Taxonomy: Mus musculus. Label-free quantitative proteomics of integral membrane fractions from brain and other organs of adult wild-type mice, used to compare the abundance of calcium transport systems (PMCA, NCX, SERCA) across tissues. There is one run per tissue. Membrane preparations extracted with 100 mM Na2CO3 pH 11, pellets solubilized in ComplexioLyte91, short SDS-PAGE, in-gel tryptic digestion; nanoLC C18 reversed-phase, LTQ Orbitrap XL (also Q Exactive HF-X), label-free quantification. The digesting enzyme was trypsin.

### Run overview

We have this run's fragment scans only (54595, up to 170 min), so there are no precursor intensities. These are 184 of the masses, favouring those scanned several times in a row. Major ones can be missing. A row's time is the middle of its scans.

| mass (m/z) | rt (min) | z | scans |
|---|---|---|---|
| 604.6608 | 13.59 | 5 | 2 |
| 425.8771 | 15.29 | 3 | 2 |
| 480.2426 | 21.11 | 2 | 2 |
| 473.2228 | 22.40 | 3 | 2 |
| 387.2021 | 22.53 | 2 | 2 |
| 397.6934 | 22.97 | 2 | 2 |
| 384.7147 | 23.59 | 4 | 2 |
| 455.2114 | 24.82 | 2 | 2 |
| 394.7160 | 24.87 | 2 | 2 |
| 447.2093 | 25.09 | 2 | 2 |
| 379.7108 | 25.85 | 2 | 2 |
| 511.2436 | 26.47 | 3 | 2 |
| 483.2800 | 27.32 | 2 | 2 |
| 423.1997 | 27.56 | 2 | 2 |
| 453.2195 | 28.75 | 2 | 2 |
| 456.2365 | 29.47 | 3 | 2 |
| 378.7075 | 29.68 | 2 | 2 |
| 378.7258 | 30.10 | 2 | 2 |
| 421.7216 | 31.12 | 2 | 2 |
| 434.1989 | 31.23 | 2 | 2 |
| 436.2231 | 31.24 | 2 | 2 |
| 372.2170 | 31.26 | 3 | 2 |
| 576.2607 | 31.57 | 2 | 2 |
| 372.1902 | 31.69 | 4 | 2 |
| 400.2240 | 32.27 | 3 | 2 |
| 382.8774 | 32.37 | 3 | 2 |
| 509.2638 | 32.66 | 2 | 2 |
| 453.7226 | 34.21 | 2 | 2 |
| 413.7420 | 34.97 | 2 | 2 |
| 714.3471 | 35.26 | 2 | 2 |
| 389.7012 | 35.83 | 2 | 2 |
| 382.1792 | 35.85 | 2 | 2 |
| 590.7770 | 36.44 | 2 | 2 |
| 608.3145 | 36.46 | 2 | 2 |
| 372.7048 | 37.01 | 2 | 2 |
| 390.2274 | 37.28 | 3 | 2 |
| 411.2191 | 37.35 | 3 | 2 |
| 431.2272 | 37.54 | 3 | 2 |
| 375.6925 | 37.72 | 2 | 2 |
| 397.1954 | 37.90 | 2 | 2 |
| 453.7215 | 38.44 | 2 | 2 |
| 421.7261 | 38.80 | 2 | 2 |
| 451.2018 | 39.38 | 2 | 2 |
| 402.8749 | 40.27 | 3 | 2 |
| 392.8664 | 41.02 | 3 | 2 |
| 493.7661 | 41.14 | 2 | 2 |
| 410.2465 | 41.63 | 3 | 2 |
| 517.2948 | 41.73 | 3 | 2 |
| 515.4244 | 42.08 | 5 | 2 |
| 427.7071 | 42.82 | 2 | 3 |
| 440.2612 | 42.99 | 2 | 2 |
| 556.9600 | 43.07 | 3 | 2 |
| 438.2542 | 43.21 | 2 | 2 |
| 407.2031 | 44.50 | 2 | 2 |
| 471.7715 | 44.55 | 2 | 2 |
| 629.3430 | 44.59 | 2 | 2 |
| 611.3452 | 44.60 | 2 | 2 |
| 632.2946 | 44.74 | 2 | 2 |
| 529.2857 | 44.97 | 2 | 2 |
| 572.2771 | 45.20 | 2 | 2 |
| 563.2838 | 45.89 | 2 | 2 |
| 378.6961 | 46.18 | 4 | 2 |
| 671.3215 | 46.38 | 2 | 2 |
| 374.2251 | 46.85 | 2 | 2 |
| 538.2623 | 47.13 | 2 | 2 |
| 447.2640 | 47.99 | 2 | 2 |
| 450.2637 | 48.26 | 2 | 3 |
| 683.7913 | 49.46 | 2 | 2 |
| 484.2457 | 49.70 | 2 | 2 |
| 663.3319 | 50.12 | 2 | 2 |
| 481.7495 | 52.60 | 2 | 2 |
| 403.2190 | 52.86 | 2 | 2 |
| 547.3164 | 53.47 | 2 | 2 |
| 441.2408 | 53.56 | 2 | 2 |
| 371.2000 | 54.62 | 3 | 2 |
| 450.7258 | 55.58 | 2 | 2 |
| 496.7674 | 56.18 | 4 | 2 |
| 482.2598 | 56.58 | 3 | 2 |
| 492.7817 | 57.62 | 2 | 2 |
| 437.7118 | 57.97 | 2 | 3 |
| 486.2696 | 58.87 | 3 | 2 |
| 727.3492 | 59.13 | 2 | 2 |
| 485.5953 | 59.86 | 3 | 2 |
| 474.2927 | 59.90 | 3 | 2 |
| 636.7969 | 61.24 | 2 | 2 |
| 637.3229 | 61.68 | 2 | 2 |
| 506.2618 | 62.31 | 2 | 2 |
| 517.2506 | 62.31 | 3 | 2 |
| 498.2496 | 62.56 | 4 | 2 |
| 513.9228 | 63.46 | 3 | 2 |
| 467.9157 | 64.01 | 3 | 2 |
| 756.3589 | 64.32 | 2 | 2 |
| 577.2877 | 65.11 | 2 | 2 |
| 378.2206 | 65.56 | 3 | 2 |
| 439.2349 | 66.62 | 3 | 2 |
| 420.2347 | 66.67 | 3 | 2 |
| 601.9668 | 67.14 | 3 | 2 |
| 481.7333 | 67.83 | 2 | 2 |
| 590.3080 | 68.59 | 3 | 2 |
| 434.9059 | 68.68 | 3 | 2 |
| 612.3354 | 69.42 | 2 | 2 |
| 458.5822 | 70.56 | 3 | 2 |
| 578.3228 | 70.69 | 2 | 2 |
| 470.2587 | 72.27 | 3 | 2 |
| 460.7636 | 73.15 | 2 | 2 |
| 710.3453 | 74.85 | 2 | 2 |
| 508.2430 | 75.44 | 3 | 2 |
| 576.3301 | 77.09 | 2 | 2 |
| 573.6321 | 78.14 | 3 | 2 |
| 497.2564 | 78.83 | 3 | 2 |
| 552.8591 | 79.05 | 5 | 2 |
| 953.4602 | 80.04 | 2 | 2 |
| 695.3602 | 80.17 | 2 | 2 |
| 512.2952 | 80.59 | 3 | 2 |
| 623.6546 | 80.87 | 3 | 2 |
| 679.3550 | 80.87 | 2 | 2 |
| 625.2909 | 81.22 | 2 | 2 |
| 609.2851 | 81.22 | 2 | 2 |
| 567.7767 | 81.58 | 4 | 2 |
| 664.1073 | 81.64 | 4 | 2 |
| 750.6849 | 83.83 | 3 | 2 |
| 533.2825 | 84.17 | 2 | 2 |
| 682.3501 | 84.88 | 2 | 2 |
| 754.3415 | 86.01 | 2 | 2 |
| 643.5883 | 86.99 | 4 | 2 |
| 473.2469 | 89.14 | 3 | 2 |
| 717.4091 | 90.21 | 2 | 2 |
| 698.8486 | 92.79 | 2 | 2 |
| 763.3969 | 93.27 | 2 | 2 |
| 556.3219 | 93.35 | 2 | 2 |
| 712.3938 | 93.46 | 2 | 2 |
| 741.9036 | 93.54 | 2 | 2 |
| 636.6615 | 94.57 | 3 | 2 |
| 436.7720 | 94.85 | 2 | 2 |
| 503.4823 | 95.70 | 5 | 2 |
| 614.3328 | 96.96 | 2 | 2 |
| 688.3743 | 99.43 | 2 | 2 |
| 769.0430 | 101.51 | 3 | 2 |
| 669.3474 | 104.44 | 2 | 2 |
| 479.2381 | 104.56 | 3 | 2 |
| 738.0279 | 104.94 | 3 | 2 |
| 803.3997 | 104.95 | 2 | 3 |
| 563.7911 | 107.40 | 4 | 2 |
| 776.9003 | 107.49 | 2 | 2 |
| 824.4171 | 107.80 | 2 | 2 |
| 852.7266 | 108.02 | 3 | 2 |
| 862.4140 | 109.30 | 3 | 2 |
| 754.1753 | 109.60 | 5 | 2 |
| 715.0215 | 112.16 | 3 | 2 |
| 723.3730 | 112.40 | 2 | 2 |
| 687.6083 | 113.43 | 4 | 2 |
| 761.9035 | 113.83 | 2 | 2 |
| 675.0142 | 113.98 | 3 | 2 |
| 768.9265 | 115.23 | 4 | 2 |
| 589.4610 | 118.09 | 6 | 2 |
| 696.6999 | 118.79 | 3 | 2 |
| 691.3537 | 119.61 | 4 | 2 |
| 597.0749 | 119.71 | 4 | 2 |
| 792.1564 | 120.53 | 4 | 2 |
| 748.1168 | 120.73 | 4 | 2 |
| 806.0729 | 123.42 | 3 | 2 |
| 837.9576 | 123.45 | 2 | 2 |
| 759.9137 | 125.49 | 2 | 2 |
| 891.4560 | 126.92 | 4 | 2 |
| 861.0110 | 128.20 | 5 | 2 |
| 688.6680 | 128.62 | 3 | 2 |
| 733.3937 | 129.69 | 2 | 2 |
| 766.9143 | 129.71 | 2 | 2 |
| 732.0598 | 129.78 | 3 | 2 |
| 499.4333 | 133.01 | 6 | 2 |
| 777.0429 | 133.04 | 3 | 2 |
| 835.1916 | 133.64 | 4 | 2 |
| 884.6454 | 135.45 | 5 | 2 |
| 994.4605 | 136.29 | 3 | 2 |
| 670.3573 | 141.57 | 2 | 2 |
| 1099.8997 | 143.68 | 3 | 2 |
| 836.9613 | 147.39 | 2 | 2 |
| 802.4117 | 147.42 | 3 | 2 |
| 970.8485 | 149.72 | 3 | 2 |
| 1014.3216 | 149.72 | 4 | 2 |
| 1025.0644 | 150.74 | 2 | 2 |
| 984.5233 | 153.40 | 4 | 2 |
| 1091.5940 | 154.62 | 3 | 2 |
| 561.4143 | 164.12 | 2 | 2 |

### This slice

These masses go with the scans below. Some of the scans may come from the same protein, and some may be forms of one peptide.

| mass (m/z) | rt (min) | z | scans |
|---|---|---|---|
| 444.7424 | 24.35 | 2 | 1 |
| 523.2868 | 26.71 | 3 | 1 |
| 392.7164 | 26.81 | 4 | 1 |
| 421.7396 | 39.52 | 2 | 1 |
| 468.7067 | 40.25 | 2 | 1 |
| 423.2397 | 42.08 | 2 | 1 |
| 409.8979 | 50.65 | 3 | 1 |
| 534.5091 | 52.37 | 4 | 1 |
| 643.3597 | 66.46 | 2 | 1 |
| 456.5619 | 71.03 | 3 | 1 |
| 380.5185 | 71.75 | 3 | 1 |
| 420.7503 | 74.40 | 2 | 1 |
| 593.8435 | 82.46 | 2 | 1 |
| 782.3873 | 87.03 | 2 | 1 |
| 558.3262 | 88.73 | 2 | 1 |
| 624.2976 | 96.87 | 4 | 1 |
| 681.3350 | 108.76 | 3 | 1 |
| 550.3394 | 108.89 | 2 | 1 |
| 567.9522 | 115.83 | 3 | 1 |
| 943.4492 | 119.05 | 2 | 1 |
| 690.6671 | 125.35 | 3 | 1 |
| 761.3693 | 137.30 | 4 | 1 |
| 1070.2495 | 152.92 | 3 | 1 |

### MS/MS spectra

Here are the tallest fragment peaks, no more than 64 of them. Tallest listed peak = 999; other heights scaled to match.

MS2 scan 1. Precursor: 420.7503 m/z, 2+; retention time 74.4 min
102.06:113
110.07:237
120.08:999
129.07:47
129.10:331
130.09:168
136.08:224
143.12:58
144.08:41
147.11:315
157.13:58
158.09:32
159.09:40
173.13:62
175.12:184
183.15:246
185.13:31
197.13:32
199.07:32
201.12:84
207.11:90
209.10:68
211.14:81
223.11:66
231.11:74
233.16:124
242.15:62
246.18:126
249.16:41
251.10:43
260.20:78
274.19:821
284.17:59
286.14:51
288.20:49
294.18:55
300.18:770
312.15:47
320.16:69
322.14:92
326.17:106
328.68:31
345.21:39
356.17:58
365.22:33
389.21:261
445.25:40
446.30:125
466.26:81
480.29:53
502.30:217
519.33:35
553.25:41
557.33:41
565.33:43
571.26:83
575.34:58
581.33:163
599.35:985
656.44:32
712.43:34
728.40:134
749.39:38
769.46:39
Peptide: AGLPIDVR, probability 0.99
Protein: Carboxypeptidase A1 (Cpa1, Q7TPZ8)
Marked peaks:
599.35 → y5
274.19 → y2
300.18 → y5++
389.21 → y3
183.15 → internal LP-CO
502.30 → y4
175.12 → y1
326.17 → internal PID
211.14 → internal LP
242.15 → b3
129.07 → b2
712.43 → y6
158.09 → y1-NH3
Probably co-isolated: FAHTNIESLVK [z=3] - y1 147.11, y2 246.18, b3 356.17, y4 446.30, b5 571.26, y5 575.34

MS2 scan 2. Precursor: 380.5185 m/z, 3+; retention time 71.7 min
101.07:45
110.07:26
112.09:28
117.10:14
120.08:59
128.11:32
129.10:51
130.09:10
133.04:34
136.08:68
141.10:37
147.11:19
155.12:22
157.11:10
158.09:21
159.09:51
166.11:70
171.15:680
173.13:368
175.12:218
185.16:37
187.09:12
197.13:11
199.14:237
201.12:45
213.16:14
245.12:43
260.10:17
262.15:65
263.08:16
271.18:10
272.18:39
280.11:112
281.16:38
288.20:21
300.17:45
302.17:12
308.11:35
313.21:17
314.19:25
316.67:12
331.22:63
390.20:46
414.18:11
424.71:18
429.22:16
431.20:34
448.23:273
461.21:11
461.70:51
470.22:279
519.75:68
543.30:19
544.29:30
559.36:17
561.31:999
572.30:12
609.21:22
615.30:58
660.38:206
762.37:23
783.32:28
Peptide: TVC(cam)FWDRR, probability 0.99
Protein: Myeloid-associated differentiation marker (Myadm, O35682)
Marked peaks:
173.13 → a2
470.22 → y6++
175.12 → y1
166.11 → y2++
519.75 → y7++
331.22 → y2
120.08 → Imm-F
615.30 → y4-NH3
461.70 → y6-NH3++
159.09 → Imm-W
390.20 → y5++
201.12 → b2
133.04 → Imm-C(cam)
112.09 → Imm-R-NH3
314.19 → y2-NH3
762.37 → y5-NH3
609.21 → internal C(cam)FWD
158.09 → y1-NH3
313.21 → y2-H2O
429.22 → y3-NH3
316.67 → y4++
461.21 → y6-H2O++
157.11 → y1-H2O

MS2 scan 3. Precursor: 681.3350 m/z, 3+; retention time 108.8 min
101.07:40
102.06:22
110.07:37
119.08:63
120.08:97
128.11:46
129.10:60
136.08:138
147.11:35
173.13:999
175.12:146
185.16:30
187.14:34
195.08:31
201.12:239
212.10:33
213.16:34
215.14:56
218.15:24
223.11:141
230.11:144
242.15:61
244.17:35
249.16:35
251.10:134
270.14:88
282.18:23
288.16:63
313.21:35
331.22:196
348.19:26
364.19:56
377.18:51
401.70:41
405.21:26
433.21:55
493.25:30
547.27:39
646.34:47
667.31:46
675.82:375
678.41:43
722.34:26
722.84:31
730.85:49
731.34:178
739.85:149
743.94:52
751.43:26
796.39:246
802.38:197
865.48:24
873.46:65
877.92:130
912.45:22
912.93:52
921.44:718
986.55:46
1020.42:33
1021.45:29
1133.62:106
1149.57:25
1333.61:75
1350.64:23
Relative to scan 2, the neutral mass is about 902.45 Da heavier. Shared peaks include that scan's y1 and y2. Moved by the same mass, divided by the ion's charge: scan 2's y6++ to 921.44 (y14++ here).
Peptide: SISYIQPNTVC(cam)FWDRR, probability 0.90
Protein: Myeloid-associated differentiation marker (Myadm, O35682)
Marked peaks:
173.13 → a2
921.44 → y14++
675.82 → y10++
796.39 → y12++
201.12 → b2
331.22 → y2
731.34 → y11-NH3++
739.85 → y11++
175.12 → y1
223.11 → internal SY-CO
136.08 → Imm-Y
251.10 → internal SY
877.92 → y13++
120.08 → Imm-F
270.14 → b3-H2O
1333.61 → y10-NH3
288.16 → b3
242.15 → internal IQ
364.19 → internal ISY
433.21 → b4-H2O
912.93 → y14-NH3++
730.85 → y11-H2O++
667.31 → y10-NH3++
101.07 → Imm-Q
313.21 → y2-H2O
212.10 → internal PN
405.21 → internal YIQ
1350.64 → y10
Probably co-isolated: TQFLNIVVDDAK [z=2] - y1 147.11, y2 218.15, b2 230.11, b3 377.18, y5 547.27, y6 646.34, y8 873.46, y9 986.55, y10 1133.62

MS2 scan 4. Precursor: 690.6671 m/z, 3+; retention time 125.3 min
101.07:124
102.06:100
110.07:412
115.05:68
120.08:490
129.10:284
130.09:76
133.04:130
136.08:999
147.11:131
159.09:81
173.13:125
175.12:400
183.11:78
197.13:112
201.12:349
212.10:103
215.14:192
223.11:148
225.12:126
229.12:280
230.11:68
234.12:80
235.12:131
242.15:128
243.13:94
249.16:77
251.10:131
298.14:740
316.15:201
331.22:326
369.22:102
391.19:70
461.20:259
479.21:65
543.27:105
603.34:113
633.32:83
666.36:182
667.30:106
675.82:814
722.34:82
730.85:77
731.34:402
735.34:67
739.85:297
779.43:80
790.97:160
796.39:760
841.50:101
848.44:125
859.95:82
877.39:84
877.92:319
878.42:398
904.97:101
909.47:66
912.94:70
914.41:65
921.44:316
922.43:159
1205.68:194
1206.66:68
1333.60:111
Peptide: (fo)-SISYIQPNTVC(cam)FWDRR, probability 0.30; alternatively S(fo)ISYIQPNTVC(cam)FWDRR, probability 0.05
Too few site-determining ions to place the modification firmly.
Protein: Myeloid-associated differentiation marker (Myadm, O35682), if the peptide is right
Marked peaks for the leading candidate:
136.08 → Imm-Y
675.82 → y10++
796.39 → y12++
298.14 → b3-H2O
120.08 → Imm-F
731.34 → y11-NH3++
175.12 → y1
878.42 → y13++ M+1
201.12 → a2
331.22 → y2
877.92 → y13++
921.44 → y14++
739.85 → y11++
229.12 → b2
461.20 → b4-H2O
316.15 → b3
223.11 → internal SY-CO
251.10 → internal SY
133.04 → Imm-C(cam)
242.15 → internal IQ
101.07 → Imm-Q
212.10 → internal PN
159.09 → Imm-W
730.85 → y11-H2O++
479.21 → b4

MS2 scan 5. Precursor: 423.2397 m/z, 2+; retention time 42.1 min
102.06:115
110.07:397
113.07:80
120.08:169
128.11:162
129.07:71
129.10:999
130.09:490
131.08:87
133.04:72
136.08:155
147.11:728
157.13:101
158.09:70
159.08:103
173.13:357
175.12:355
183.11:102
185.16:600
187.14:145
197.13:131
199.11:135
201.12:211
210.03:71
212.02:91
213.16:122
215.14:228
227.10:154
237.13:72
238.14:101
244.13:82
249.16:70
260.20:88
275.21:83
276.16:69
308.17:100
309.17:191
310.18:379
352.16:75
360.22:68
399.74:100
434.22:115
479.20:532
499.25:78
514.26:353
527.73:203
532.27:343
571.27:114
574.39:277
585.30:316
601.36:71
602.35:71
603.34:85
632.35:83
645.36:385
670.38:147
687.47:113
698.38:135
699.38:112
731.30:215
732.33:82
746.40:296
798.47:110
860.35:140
Peptide: VTLGDNVK, probability 0.99
Protein: Short transient receptor potential channel 6 (Trpc6, Q61143)
Marked peaks:
129.10 → y1-H2O
147.11 → y1
130.09 → y1-NH3
645.36 → y6
173.13 → a2
514.26 → y5-H2O
532.27 → y5
746.40 → y7
201.12 → b2
183.11 → b2-H2O
360.22 → y3

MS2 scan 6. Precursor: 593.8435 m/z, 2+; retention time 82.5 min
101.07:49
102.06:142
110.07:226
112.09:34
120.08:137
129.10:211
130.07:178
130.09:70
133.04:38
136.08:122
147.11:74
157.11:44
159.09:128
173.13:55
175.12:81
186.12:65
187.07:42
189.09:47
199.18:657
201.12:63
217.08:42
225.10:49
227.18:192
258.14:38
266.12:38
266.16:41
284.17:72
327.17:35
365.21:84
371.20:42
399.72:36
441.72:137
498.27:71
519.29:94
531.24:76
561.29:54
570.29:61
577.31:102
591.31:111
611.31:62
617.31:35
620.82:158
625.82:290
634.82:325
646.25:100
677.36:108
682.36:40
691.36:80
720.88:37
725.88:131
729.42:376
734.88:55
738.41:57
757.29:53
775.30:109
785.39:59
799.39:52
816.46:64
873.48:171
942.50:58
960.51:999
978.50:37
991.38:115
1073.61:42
Peptide: IISGSPLGSLSR, probability 0.99
Protein: Caspase recruitment domain-containing protein 11 (Card11, Q8CIS0)
Marked peaks:
960.51 → y10
199.18 → a2
729.42 → y7
227.18 → b2
873.48 → y9
519.29 → y5
365.21 → y7++
175.12 → y1
816.46 → y8
942.50 → y10-H2O
157.11 → y1-H2O
258.14 → internal ISG
399.72 → y8-H2O++
112.09 → Imm-R-NH3
Probably co-isolated: RPLEDRDLWSLSEEDC(cam)SHK [z=4] - y1 147.11, y2 284.17, y3 371.20, y4 531.24, y6 775.30, y8 991.38

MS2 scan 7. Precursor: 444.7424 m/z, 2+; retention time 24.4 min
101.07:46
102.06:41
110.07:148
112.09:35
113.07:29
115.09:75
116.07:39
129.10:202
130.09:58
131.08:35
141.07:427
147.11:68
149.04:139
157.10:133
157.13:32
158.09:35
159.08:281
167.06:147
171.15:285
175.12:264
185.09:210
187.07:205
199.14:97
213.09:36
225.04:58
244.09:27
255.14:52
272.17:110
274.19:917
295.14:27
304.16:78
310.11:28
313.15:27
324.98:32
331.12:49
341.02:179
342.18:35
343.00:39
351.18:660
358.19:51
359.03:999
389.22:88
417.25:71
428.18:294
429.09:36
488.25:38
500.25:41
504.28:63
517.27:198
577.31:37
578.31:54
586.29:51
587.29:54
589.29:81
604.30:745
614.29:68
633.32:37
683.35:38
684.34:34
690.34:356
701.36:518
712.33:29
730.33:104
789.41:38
Peptide: VVTTSEPR, probability 0.90
Protein: Trem-like transcript 4 protein (Treml4, Q3LRV9)
Marked peaks:
690.34 → y6
171.15 → a2
175.12 → y1
272.17 → y2
199.14 → b2
589.29 → y5
255.14 → y2-NH3
102.06 → Imm-E
789.41 → y7
488.25 → y4
158.09 → y1-NH3
112.09 → Imm-R-NH3

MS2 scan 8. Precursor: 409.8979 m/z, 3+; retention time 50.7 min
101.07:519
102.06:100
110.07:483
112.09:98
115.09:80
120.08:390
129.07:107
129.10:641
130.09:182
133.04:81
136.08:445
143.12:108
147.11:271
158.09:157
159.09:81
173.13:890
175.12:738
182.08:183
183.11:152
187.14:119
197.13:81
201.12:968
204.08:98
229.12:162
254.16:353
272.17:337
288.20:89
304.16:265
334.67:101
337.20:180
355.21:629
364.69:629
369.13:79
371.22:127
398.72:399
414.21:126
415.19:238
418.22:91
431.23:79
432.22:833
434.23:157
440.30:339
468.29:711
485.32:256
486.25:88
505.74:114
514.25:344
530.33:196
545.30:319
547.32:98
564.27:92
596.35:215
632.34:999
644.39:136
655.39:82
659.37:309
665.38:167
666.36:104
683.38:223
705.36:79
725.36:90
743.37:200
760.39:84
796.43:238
Peptide: RPTLQSLQER, probability 0.99
Protein: ArhGAP9 (Arhgap9, Q1HDU4)
Marked peaks:
632.34 → y5
432.22 → y3
175.12 → y1
468.29 → b4
355.21 → b3
101.07 → Imm-Q
254.16 → b2
440.30 → a4
545.30 → y4
304.16 → y2
415.19 → y3-NH3
683.38 → b6
596.35 → b5
743.37 → y6-NH3
337.20 → b3-H2O
665.38 → b6-H2O
158.09 → y1-NH3
414.21 → y3-H2O
666.36 → b6-NH3
102.06 → Imm-E
112.09 → Imm-R-NH3
760.39 → y6
655.39 → a6

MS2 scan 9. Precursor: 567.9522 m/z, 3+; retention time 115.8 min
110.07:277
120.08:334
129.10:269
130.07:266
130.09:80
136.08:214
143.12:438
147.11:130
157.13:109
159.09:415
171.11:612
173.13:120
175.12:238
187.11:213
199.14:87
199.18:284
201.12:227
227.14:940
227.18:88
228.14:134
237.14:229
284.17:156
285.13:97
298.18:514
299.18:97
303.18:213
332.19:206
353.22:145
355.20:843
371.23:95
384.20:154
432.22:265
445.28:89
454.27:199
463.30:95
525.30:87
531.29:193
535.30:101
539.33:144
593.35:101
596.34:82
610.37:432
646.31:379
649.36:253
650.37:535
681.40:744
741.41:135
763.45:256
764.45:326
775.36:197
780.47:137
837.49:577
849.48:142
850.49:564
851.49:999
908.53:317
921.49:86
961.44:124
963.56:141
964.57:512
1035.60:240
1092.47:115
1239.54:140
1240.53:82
Peptide: IIVHFMWEDVEQR, probability 0.99
Protein: Ubiquinol-cytochrome c reductase complex assembly factor 1 (Uqcc1, Q9CWU6)
Marked peaks:
610.37 → b5
159.09 → Imm-W
646.31 → y5
120.08 → Imm-F
199.18 → a2
110.07 → Imm-H
432.22 → y3
175.12 → y1
303.18 → y2
775.36 → y6
531.29 → y4
384.20 → internal VHF
1239.54 → y9
741.41 → b6
961.44 → y7
1092.47 → y8
463.30 → b4
227.18 → b2
Probably co-isolated: VAISLGFLGGAK [z=2] - y1 147.11, b2 171.11, y4 332.19, b4 371.23, y5 445.28, y7 649.36, y9 849.48

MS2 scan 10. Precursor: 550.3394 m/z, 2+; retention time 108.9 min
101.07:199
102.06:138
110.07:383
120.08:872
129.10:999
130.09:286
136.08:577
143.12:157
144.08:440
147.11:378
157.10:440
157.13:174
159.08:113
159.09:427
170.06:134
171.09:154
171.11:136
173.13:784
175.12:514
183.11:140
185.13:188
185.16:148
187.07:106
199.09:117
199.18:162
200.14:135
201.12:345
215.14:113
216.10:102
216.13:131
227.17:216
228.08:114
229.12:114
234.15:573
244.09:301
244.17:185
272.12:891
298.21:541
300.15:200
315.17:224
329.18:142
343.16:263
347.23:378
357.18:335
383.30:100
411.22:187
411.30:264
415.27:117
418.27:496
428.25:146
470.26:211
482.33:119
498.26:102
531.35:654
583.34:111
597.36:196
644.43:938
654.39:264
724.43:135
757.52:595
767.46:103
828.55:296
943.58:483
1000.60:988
Peptide: VGDALLLAISK, probability 0.99
Protein: Short transient receptor potential channel 6 (Trpc6, Q61143) (or a close relative)
Marked peaks:
129.10 → a2
1000.60 → y10
644.43 → y6
272.12 → b3
173.13 → internal IS-CO
531.35 → y5
757.52 → y7
234.15 → y2
298.21 → internal ALL
418.27 → y4
943.58 → y9
157.10 → b2
147.11 → y1
347.23 → y3
201.12 → internal IS
357.18 → internal GDAL
244.09 → internal GDA
828.55 → y8
130.09 → y1-NH3
411.30 → internal ALLL
343.16 → b4
315.17 → a4
227.17 → internal LL
300.15 → internal DAL
185.13 → internal AL
157.13 → internal AL-CO
199.18 → internal LL-CO
183.11 → internal IS-H2O
216.13 → y2-H2O
159.08 → internal DA-CO
187.07 → internal DA

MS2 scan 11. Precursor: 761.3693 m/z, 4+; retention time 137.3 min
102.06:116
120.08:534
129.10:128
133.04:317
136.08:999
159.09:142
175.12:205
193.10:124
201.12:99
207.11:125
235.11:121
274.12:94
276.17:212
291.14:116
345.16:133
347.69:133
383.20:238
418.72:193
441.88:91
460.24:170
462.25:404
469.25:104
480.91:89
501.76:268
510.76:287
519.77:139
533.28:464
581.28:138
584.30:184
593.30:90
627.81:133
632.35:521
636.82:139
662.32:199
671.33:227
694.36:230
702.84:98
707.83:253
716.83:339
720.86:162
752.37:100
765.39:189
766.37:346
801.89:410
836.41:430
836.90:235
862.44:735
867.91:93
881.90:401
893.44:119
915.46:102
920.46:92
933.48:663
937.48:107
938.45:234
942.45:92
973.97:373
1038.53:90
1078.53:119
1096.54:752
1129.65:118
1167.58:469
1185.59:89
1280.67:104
Peptide: TRDHAIAATTFSC(cam)VAC(cam)LAYATEVAWTR, probability 0.99
Protein: Myeloid-associated differentiation marker (Myadm, O35682)
Marked peaks:
136.08 → Imm-Y
1096.54 → y9
862.44 → y7
933.48 → y8
120.08 → Imm-F
632.35 → y5
1167.58 → y10
533.28 → y4
801.89 → b15++
462.25 → y3
881.90 → b16++
973.97 → b18++
766.37 → b14++
716.83 → b13++
133.04 → Imm-C(cam)
510.76 → b10-H2O++
707.83 → b13-H2O++
383.20 → b7++
938.45 → b17++
694.36 → b6
276.17 → y2
175.12 → y1
418.72 → b8++
765.39 → b7
584.30 → y10++
460.24 → b9-H2O++
159.09 → Imm-W
636.82 → b12++
519.77 → b10++
581.28 → b5
345.16 → internal AC(cam)L
627.81 → b12-H2O++
347.69 → b6++
207.11 → internal FS-CO
235.11 → internal FS
1078.53 → y9-H2O
102.06 → Imm-E
291.14 → b5++
937.48 → b9
1280.67 → y11
469.25 → b9++
915.46 → y8-H2O
274.12 → internal C(cam)L
920.46 → b9-NH3
593.30 → b11++
1038.53 → b10
1185.59 → b11

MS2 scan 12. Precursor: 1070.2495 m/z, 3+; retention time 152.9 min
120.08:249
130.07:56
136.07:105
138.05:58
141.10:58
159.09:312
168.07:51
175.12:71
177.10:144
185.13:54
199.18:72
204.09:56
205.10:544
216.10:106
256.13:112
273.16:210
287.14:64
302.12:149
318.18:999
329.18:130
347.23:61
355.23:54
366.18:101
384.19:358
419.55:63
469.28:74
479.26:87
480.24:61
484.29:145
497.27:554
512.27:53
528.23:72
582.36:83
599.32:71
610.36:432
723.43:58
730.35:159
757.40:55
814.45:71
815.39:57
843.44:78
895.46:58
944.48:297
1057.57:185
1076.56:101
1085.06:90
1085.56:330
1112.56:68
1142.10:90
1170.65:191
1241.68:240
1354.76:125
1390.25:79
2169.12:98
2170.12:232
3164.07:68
Peptide: GFLLPASQIIPTAEETWLALLTIMDHTVK, probability 0.99
Protein: Carboxypeptidase A1 (Cpa1, Q7TPZ8)
Marked peaks:
318.18 → b3
497.27 → internal PASQI
205.10 → b2
610.36 → internal PASQII
384.19 → internal PASQ
159.09 → Imm-W
944.48 → y8
120.08 → Imm-F
1241.68 → y11
2170.12 → y19 M+1
1170.65 → y10
1057.57 → y9
730.35 → y6
484.29 → y4
177.10 → a2
329.18 → internal SQI
1354.76 → y12
256.13 → internal PAS
216.10 → internal SQ
1076.56 → y19-NH3++
2169.12 → y19
1085.06 → y19++
843.44 → y7
528.23 → internal PTAEE
814.45 → b8
599.32 → y5
287.14 → internal ASQ
347.23 → y3
185.13 → internal LA

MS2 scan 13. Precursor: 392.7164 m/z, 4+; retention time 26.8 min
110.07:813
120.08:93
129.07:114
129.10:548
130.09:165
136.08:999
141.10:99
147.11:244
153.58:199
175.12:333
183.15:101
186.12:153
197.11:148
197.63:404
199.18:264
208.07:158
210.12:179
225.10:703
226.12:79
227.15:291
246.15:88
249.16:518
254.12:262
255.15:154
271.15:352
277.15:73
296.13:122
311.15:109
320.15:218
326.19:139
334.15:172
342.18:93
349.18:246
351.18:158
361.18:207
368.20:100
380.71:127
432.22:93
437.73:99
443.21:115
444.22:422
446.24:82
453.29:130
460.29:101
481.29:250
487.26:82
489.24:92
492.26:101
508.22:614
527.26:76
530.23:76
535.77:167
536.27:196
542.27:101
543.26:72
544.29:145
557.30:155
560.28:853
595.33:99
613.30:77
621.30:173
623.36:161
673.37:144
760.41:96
Peptide: NRPINVNHYANKK, probability 0.99
Protein: Ninjurin-1 (Ninj1, O70131)
Marked peaks:
136.08 → Imm-Y
110.07 → Imm-H
129.10 → y1-H2O
271.15 → b2
254.12 → b2-NH3
481.29 → b4
147.11 → y1
536.27 → y9-NH3++ M+1
535.77 → y9-NH3++
130.09 → y1-NH3
623.36 → y5
351.18 → b3-NH3
544.29 → y9++
453.29 → a4
380.71 → y6++
460.29 → y4
368.20 → b3
437.73 → y7++
595.33 → b5
760.41 → y6
487.26 → y8++
Probably co-isolated: SHAFSHV [z=2] - b2 225.10, y2 255.15, b3 296.13, y3 342.18, b4 443.21, y4 489.24, b5 530.23, y5 560.28

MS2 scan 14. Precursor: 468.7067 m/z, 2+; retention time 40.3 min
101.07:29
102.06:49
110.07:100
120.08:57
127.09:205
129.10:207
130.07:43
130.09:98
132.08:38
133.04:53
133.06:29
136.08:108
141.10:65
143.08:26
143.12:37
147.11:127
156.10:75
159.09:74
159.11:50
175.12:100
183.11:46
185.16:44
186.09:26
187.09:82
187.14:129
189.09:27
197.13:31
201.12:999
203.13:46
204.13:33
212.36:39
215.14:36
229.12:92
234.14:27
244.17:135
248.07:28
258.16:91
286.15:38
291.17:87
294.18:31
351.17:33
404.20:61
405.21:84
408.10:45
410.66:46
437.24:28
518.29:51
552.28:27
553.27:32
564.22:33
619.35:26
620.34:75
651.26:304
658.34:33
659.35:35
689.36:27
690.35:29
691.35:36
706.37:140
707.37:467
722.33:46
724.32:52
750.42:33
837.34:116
Peptide: VWSC(cam)C(cam)PK, probability 0.99
Protein: C-type lectin domain family 4 member A (Clec4a, Q9QZ15)
Marked peaks:
651.26 → y5
129.10 → y1-H2O
244.17 → y2
147.11 → y1
837.34 → y6
130.09 → y1-NH3
258.16 → a2
159.09 → Imm-W
404.20 → y3
133.04 → Imm-C(cam)
410.66 → y6-NH3++
408.10 → internal SC(cam)C(cam)
286.15 → b2
564.22 → y4
Probably co-isolated: DISTLNSGK [z=2] - y2 204.13, b2 229.12, y3 291.17, y4 405.21, y5 518.29, y7 706.37

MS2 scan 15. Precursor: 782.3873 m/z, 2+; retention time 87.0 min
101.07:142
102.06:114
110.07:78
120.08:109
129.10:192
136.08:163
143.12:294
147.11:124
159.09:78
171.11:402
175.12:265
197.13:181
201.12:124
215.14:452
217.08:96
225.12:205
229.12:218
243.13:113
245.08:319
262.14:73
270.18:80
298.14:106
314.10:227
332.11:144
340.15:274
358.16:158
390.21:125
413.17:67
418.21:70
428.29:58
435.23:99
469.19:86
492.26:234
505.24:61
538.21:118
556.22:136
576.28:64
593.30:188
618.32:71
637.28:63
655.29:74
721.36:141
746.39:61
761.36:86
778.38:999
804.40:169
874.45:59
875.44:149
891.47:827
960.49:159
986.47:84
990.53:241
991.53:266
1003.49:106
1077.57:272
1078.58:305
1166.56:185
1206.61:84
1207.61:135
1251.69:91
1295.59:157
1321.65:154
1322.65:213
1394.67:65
Peptide: ELDESVLGQTGPYR, probability 0.99
Protein: Mitochondrial import inner membrane translocase subunit TIM44 (Timm44, O35857)
Marked peaks:
778.38 → y7
891.47 → y8
215.14 → a2
171.11 → internal LG
245.08 → internal DE
1078.58 → y10 M+1
143.12 → internal LG-CO
340.15 → b3-H2O
1077.57 → y10
991.53 → y9 M+1
175.12 → y1
990.53 → y9
492.26 → y4
314.10 → internal DES-H2O
229.12 → internal LD
1322.65 → y12 M+1
225.12 → b2-H2O
593.30 → y5
136.08 → Imm-Y
358.16 → b3
1321.65 → y12
332.11 → internal DES
101.07 → Imm-Q
721.36 → y6
556.22 → b5-H2O
201.12 → internal LD-CO
102.06 → a1
243.13 → b2
435.23 → y3
217.08 → internal ES
469.19 → b4-H2O
761.36 → y7-NH3
1206.61 → y11
270.18 → internal VLG
655.29 → b6-H2O
418.21 → y3-NH3
576.28 → y5-NH3
874.45 → y8-NH3

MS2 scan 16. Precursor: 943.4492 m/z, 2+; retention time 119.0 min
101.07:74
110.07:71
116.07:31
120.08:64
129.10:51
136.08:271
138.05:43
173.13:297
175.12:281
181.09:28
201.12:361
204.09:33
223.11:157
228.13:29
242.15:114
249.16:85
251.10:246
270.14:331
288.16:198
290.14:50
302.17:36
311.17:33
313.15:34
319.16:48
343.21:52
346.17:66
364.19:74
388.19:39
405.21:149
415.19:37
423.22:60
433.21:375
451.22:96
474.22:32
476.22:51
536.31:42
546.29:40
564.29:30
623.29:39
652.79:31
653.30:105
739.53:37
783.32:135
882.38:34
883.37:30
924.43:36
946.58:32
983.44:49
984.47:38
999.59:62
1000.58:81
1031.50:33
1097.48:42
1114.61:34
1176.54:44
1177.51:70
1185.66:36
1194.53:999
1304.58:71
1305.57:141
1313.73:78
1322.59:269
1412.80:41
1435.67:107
Against scan 3, the neutral mass is about 156.10 Da lighter. Shared peaks include that scan's b2, b3 and y1. Moved by the same mass: scan 3's y10 to 1194.53 (y9 here).
Peptide: SISYIQPNTVC(cam)FWDR, probability 0.99
Protein: Myeloid-associated differentiation marker (Myadm, O35682)
Marked peaks:
1194.53 → y9
433.21 → b4-H2O
201.12 → b2
270.14 → b3-H2O
173.13 → a2
175.12 → y1
136.08 → Imm-Y
1322.59 → y10
251.10 → internal SY
288.16 → b3
223.11 → internal SY-CO
405.21 → internal YIQ
1305.57 → y10-NH3
783.32 → y5
242.15 → internal IQ
1435.67 → y11
451.22 → b4
364.19 → internal ISY
101.07 → Imm-Q
1304.58 → y10-H2O
1177.51 → y9-NH3
346.17 → internal ISY-H2O
120.08 → Imm-F
423.22 → a4
476.22 → y3
290.14 → y2
983.44 → y7
536.31 → a5
1097.48 → y8
546.29 → b5-H2O
623.29 → y4
882.38 → y6
313.15 → internal PNT
652.79 → y10-H2O++
564.29 → b5

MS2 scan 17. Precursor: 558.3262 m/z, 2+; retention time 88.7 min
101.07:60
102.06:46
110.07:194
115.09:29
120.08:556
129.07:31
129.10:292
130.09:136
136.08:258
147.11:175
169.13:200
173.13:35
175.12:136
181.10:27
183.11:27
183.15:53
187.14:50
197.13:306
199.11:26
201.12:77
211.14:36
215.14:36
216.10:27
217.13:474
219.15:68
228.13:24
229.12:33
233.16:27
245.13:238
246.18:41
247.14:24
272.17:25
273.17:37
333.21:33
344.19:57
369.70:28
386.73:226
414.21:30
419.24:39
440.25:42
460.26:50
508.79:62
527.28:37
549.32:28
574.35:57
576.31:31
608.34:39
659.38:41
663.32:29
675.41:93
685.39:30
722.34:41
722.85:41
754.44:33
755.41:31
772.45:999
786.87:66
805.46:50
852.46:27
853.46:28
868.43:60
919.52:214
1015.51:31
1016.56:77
Peptide: VPFPTIQSVK, probability 0.99
Protein: Carboxypeptidase A1 (Cpa1, Q7TPZ8)
Marked peaks:
772.45 → y7
120.08 → Imm-F
217.13 → internal PF-CO
197.13 → b2
129.10 → y1-H2O
245.13 → internal PF
386.73 → y7++
919.52 → y8
169.13 → a2
147.11 → y1
130.09 → y1-NH3
675.41 → y6
1016.56 → y9
508.79 → y9++
101.07 → Imm-Q
574.35 → y5
344.19 → b3
187.14 → internal TI-CO
460.26 → y8++
440.25 → internal PTIQ
246.18 → y2
527.28 → internal PTIQS
215.14 → internal TI
754.44 → y7-H2O
333.21 → y3
549.32 → precursor-H2O++
853.46 → b8-NH3
852.46 → b8-H2O
181.10 → internal PT-H2O
216.10 → internal QS
199.11 → internal PT

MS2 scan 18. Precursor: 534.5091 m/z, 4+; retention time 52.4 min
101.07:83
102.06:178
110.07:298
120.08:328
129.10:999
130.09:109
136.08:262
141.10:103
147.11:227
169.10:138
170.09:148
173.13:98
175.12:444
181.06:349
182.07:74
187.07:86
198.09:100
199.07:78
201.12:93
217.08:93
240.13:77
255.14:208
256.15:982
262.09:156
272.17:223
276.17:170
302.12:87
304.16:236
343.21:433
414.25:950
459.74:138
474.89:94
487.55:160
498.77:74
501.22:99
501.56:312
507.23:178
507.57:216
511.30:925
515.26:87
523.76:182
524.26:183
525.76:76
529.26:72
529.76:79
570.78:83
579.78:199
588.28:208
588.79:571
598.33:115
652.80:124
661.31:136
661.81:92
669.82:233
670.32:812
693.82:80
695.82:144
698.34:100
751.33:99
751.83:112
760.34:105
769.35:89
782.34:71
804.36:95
Peptide: FKNESNSLHTYSESPAAPR, probability 0.98
Protein: C-type lectin domain family 4 member A (Clec4a, Q9QZ15)
Marked peaks:
256.15 → y5++
414.25 → y4
511.30 → y5
175.12 → y1
343.21 → y3
120.08 → Imm-F
110.07 → Imm-H
136.08 → Imm-Y
272.17 → y2
255.14 → y2-NH3
588.28 → b5-H2O
579.78 → b10++
102.06 → Imm-E
276.17 → b2
695.82 → b12-H2O++
169.10 → internal PA
661.31 → b11++
652.80 → b11-NH3++
598.33 → y6
760.34 → b13-H2O++
141.10 → internal PA-CO
173.13 → internal SL-CO
217.08 → internal ES
201.12 → internal SL
769.35 → b13++
515.26 → internal LHTY
570.78 → b10-H2O++
529.76 → b9++ M+1
199.07 → internal ES-H2O
240.13 → internal PAA
529.26 → b9++

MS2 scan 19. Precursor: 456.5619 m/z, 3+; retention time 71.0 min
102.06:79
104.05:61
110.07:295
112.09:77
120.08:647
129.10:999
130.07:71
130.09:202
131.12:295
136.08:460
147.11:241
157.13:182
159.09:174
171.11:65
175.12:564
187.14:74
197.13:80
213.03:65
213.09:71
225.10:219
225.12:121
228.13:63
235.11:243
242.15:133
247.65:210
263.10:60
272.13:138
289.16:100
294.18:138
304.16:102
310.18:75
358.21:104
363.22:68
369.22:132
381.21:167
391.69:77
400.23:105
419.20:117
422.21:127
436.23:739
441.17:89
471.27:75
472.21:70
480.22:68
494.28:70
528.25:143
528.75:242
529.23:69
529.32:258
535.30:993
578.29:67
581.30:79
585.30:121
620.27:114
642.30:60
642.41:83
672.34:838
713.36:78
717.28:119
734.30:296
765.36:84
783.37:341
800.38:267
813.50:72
Peptide: DFKDNNVVFNR, probability 0.98
Protein: Mitochondrial import inner membrane translocase subunit TIM44 (Timm44, O35857)
Marked peaks:
535.30 → y4
436.23 → y3
120.08 → Imm-F
175.12 → y1
734.30 → b6
235.11 → a2
272.13 → y2-NH3
717.28 → b6-NH3
419.20 → y3-NH3
620.27 → b5
289.16 → y2
112.09 → Imm-R-NH3
263.10 → b2

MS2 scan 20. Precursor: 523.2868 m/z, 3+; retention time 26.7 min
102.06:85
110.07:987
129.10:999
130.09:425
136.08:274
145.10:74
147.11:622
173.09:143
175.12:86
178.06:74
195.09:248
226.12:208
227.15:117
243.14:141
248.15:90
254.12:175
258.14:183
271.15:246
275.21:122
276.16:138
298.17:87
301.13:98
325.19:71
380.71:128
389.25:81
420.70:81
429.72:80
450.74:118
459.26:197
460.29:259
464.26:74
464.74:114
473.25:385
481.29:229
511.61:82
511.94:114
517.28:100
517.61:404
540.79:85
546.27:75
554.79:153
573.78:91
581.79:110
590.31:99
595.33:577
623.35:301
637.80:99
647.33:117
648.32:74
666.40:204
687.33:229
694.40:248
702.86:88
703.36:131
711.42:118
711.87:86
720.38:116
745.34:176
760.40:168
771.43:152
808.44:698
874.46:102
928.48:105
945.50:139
Same neutral mass as scan 13, in a different charge state and at about the same time. The peaks in common include scan 13's b2, b4, b5, y1, y4, y5, y6 and y6++.
Peptide: NRPINVNHYANKK, probability 0.99
Protein: Ninjurin-1 (Ninj1, O70131)
Marked peaks:
129.10 → y1-H2O
110.07 → Imm-H
808.44 → b7
147.11 → y1
595.33 → b5
130.09 → y1-NH3
517.61 → precursor-NH3+++
473.25 → b8++
623.35 → y5
136.08 → Imm-Y
460.29 → y4
694.40 → b6
271.15 → b2
481.29 → b4
666.40 → a6
254.12 → b2-NH3
760.40 → y6
554.79 → b9++
243.14 → internal NK
945.50 → b8
703.36 → b12-NH3++ M+1
380.71 → y6++
275.21 → y2
647.33 → b11++
464.74 → b8-NH3++
581.79 → b10-NH3++
928.48 → b8-NH3
874.46 → y7
517.28 → precursor-H2O+++
590.31 → b10++
301.13 → internal HY
702.86 → b12-NH3++
298.17 → b5++
389.25 → y3
546.27 → b9-NH3++
464.26 → b4-NH3
325.19 → internal PIN

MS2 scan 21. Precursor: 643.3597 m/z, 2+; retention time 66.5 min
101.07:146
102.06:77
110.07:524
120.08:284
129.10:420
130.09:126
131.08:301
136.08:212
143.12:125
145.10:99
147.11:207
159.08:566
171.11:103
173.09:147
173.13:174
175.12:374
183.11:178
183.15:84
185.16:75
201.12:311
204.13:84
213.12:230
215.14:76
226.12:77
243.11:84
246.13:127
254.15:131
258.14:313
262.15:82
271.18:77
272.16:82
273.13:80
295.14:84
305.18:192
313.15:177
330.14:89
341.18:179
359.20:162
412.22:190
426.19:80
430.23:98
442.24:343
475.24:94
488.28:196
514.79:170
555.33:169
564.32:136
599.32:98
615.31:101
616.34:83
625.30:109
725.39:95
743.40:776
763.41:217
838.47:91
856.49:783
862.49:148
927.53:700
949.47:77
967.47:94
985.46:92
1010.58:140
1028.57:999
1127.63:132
Peptide: SAVTALTSLHGTK, probability 0.99
Protein: Carboxypeptidase A1 (Cpa1, Q7TPZ8)
Marked peaks:
1028.57 → y10
856.49 → y8
743.40 → y7
927.53 → y9
159.08 → b2
110.07 → Imm-H
129.10 → y1-H2O
442.24 → y4
258.14 → b3
201.12 → internal VT
131.08 → a2
147.11 → y1
305.18 → y3
412.22 → b5-H2O
341.18 → b4-H2O
183.11 → internal VT-H2O
173.13 → internal VT-CO
514.79 → y10++
555.33 → y5
359.20 → b4
173.09 → internal TA
564.32 → y11++
1127.63 → y11
254.15 → internal AVT-H2O
130.09 → y1-NH3
143.12 → internal AV-CO
171.11 → internal AV
145.10 → internal TA-CO
430.23 → b5
725.39 → y7-H2O
272.16 → internal AVT
215.14 → internal LT

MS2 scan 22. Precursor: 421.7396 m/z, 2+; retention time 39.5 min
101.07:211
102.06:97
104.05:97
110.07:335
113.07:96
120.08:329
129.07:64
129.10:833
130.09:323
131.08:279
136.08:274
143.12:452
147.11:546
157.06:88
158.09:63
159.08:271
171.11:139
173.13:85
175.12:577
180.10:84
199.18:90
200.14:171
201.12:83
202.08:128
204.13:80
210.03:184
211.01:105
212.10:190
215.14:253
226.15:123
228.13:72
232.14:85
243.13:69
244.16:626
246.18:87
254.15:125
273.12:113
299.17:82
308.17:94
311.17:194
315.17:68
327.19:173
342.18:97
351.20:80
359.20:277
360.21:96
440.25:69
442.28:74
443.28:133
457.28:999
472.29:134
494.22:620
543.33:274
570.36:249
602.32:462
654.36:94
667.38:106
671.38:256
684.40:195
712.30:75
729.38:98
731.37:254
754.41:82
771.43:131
Peptide: ASNLPNVK, probability 0.99
Protein: Isoform 2 of Dysferlin (Dysf, Q9ESD7-2)
Marked peaks:
457.28 → y4
129.10 → y1-H2O
147.11 → y1
130.09 → y1-NH3
131.08 → a2
159.08 → b2
570.36 → y5
684.40 → y6
311.17 → internal PNV
771.43 → y7
273.12 → b3
667.38 → y6-NH3
246.18 → y2
754.41 → y7-NH3
440.25 → y4-NH3
315.17 → internal SNL

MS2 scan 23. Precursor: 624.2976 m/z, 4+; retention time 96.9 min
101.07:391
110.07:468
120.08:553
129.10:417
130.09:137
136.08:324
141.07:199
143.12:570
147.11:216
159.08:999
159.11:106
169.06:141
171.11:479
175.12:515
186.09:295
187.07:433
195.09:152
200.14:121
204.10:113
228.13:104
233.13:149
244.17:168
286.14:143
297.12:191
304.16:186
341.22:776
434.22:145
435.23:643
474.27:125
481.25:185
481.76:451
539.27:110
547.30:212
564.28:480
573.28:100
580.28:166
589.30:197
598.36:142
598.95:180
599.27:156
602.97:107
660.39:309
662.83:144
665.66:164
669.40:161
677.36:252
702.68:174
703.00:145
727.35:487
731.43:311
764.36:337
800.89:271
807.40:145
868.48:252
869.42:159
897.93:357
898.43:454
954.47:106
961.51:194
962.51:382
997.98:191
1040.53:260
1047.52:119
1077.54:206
Peptide: DAQGQSIGHFEFHGDHALLC(cam)VR, probability 0.99
Protein: Integral membrane protein GPR180 (Gpr180, Q8BPS4)
Marked peaks:
159.08 → a2
143.12 → internal IG-CO
120.08 → Imm-F
175.12 → y1
727.35 → y12++
171.11 → internal IG
110.07 → Imm-H
898.43 → y15++ M+1
187.07 → b2
101.07 → Imm-Q
897.93 → y15++
731.43 → y6
660.39 → y5
186.09 → internal QG
800.89 → y13++
1040.53 → y9
868.48 → y7
547.30 → y4
589.30 → y10++
297.12 → b3-H2O
997.98 → y17++
598.95 → y15+++
665.66 → y17+++
869.42 → y14++
195.09 → internal GH
434.22 → y3
662.83 → y11++
169.06 → b2-H2O
954.47 → y16++

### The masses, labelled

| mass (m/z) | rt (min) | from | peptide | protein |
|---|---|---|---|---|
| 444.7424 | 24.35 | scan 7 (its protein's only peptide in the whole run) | VVTTSEPR | Treml4 (rests on one peptide) |
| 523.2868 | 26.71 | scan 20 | NRPINVNHYANKK | Ninj1 |
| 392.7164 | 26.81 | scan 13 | NRPINVNHYANKK | Ninj1 |
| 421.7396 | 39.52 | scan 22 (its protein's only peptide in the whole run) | ASNLPNVK | Dysf (rests on one peptide) |
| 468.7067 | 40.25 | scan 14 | VWSC(cam)C(cam)PK | Clec4a |
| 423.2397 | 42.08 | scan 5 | VTLGDNVK | Trpc6 |
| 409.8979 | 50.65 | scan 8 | RPTLQSLQER | Arhgap9 |
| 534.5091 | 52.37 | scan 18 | FKNESNSLHTYSESPAAPR | Clec4a |
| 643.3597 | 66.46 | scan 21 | SAVTALTSLHGTK | Cpa1 |
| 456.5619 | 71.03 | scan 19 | DFKDNNVVFNR | Timm44 |
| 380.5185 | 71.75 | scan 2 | TVC(cam)FWDRR | Myadm |
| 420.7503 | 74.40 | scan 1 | AGLPIDVR | Cpa1 |
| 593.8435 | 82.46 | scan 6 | IISGSPLGSLSR | Card11 |
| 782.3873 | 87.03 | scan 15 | ELDESVLGQTGPYR | Timm44 |
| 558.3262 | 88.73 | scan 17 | VPFPTIQSVK | Cpa1 |
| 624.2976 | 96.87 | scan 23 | DAQGQSIGHFEFHGDHALLC(cam)VR | Gpr180 |
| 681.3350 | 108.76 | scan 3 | SISYIQPNTVC(cam)FWDRR | Myadm |
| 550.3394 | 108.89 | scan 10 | VGDALLLAISK | Trpc6 (or a close relative) |
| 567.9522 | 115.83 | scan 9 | IIVHFMWEDVEQR | Uqcc1 |
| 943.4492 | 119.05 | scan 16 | SISYIQPNTVC(cam)FWDR | Myadm |
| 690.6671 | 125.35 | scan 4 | (fo)-SISYIQPNTVC(cam)FWDRR (only a guess) | Myadm, if the peptide is right |
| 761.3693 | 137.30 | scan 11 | TRDHAIAATTFSC(cam)VAC(cam)LAYATEVAWTR | Myadm |
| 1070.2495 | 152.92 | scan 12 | GFLLPASQIIPTAEETWLALLTIMDHTVK | Cpa1 |

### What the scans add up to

- Scans 1, 12, 17 and 21: 4 peptides of Carboxypeptidase A1 (Cpa1, Q7TPZ8). These scans cover residues 59-76, 335-347 and 388-416 of its 419 residues.
- Scans 2, 3, 11 and 16: 4 peptides of Myeloid-associated differentiation marker (Myadm, O35682). These scans cover residues 127-153 and 276-291 of its 320 residues. Scan 4 may belong here too.
- Scans 5 and 10: 2 peptides of Short transient receptor potential channel 6 (Trpc6, Q61143). These scans cover residues 160-170 and 569-576 of its 930 residues. 1 of the peptides could also come from a close relative.
- Scans 14 and 18: 2 peptides of C-type lectin domain family 4 member A (Clec4a, Q9QZ15). These scans cover residues 12-30 and 103-109 of its 238 residues.
- Scans 15 and 19: 2 peptides of Mitochondrial import inner membrane translocase subunit TIM44 (Timm44, O35857). These scans cover residues 189-202 and 247-257 of its 452 residues.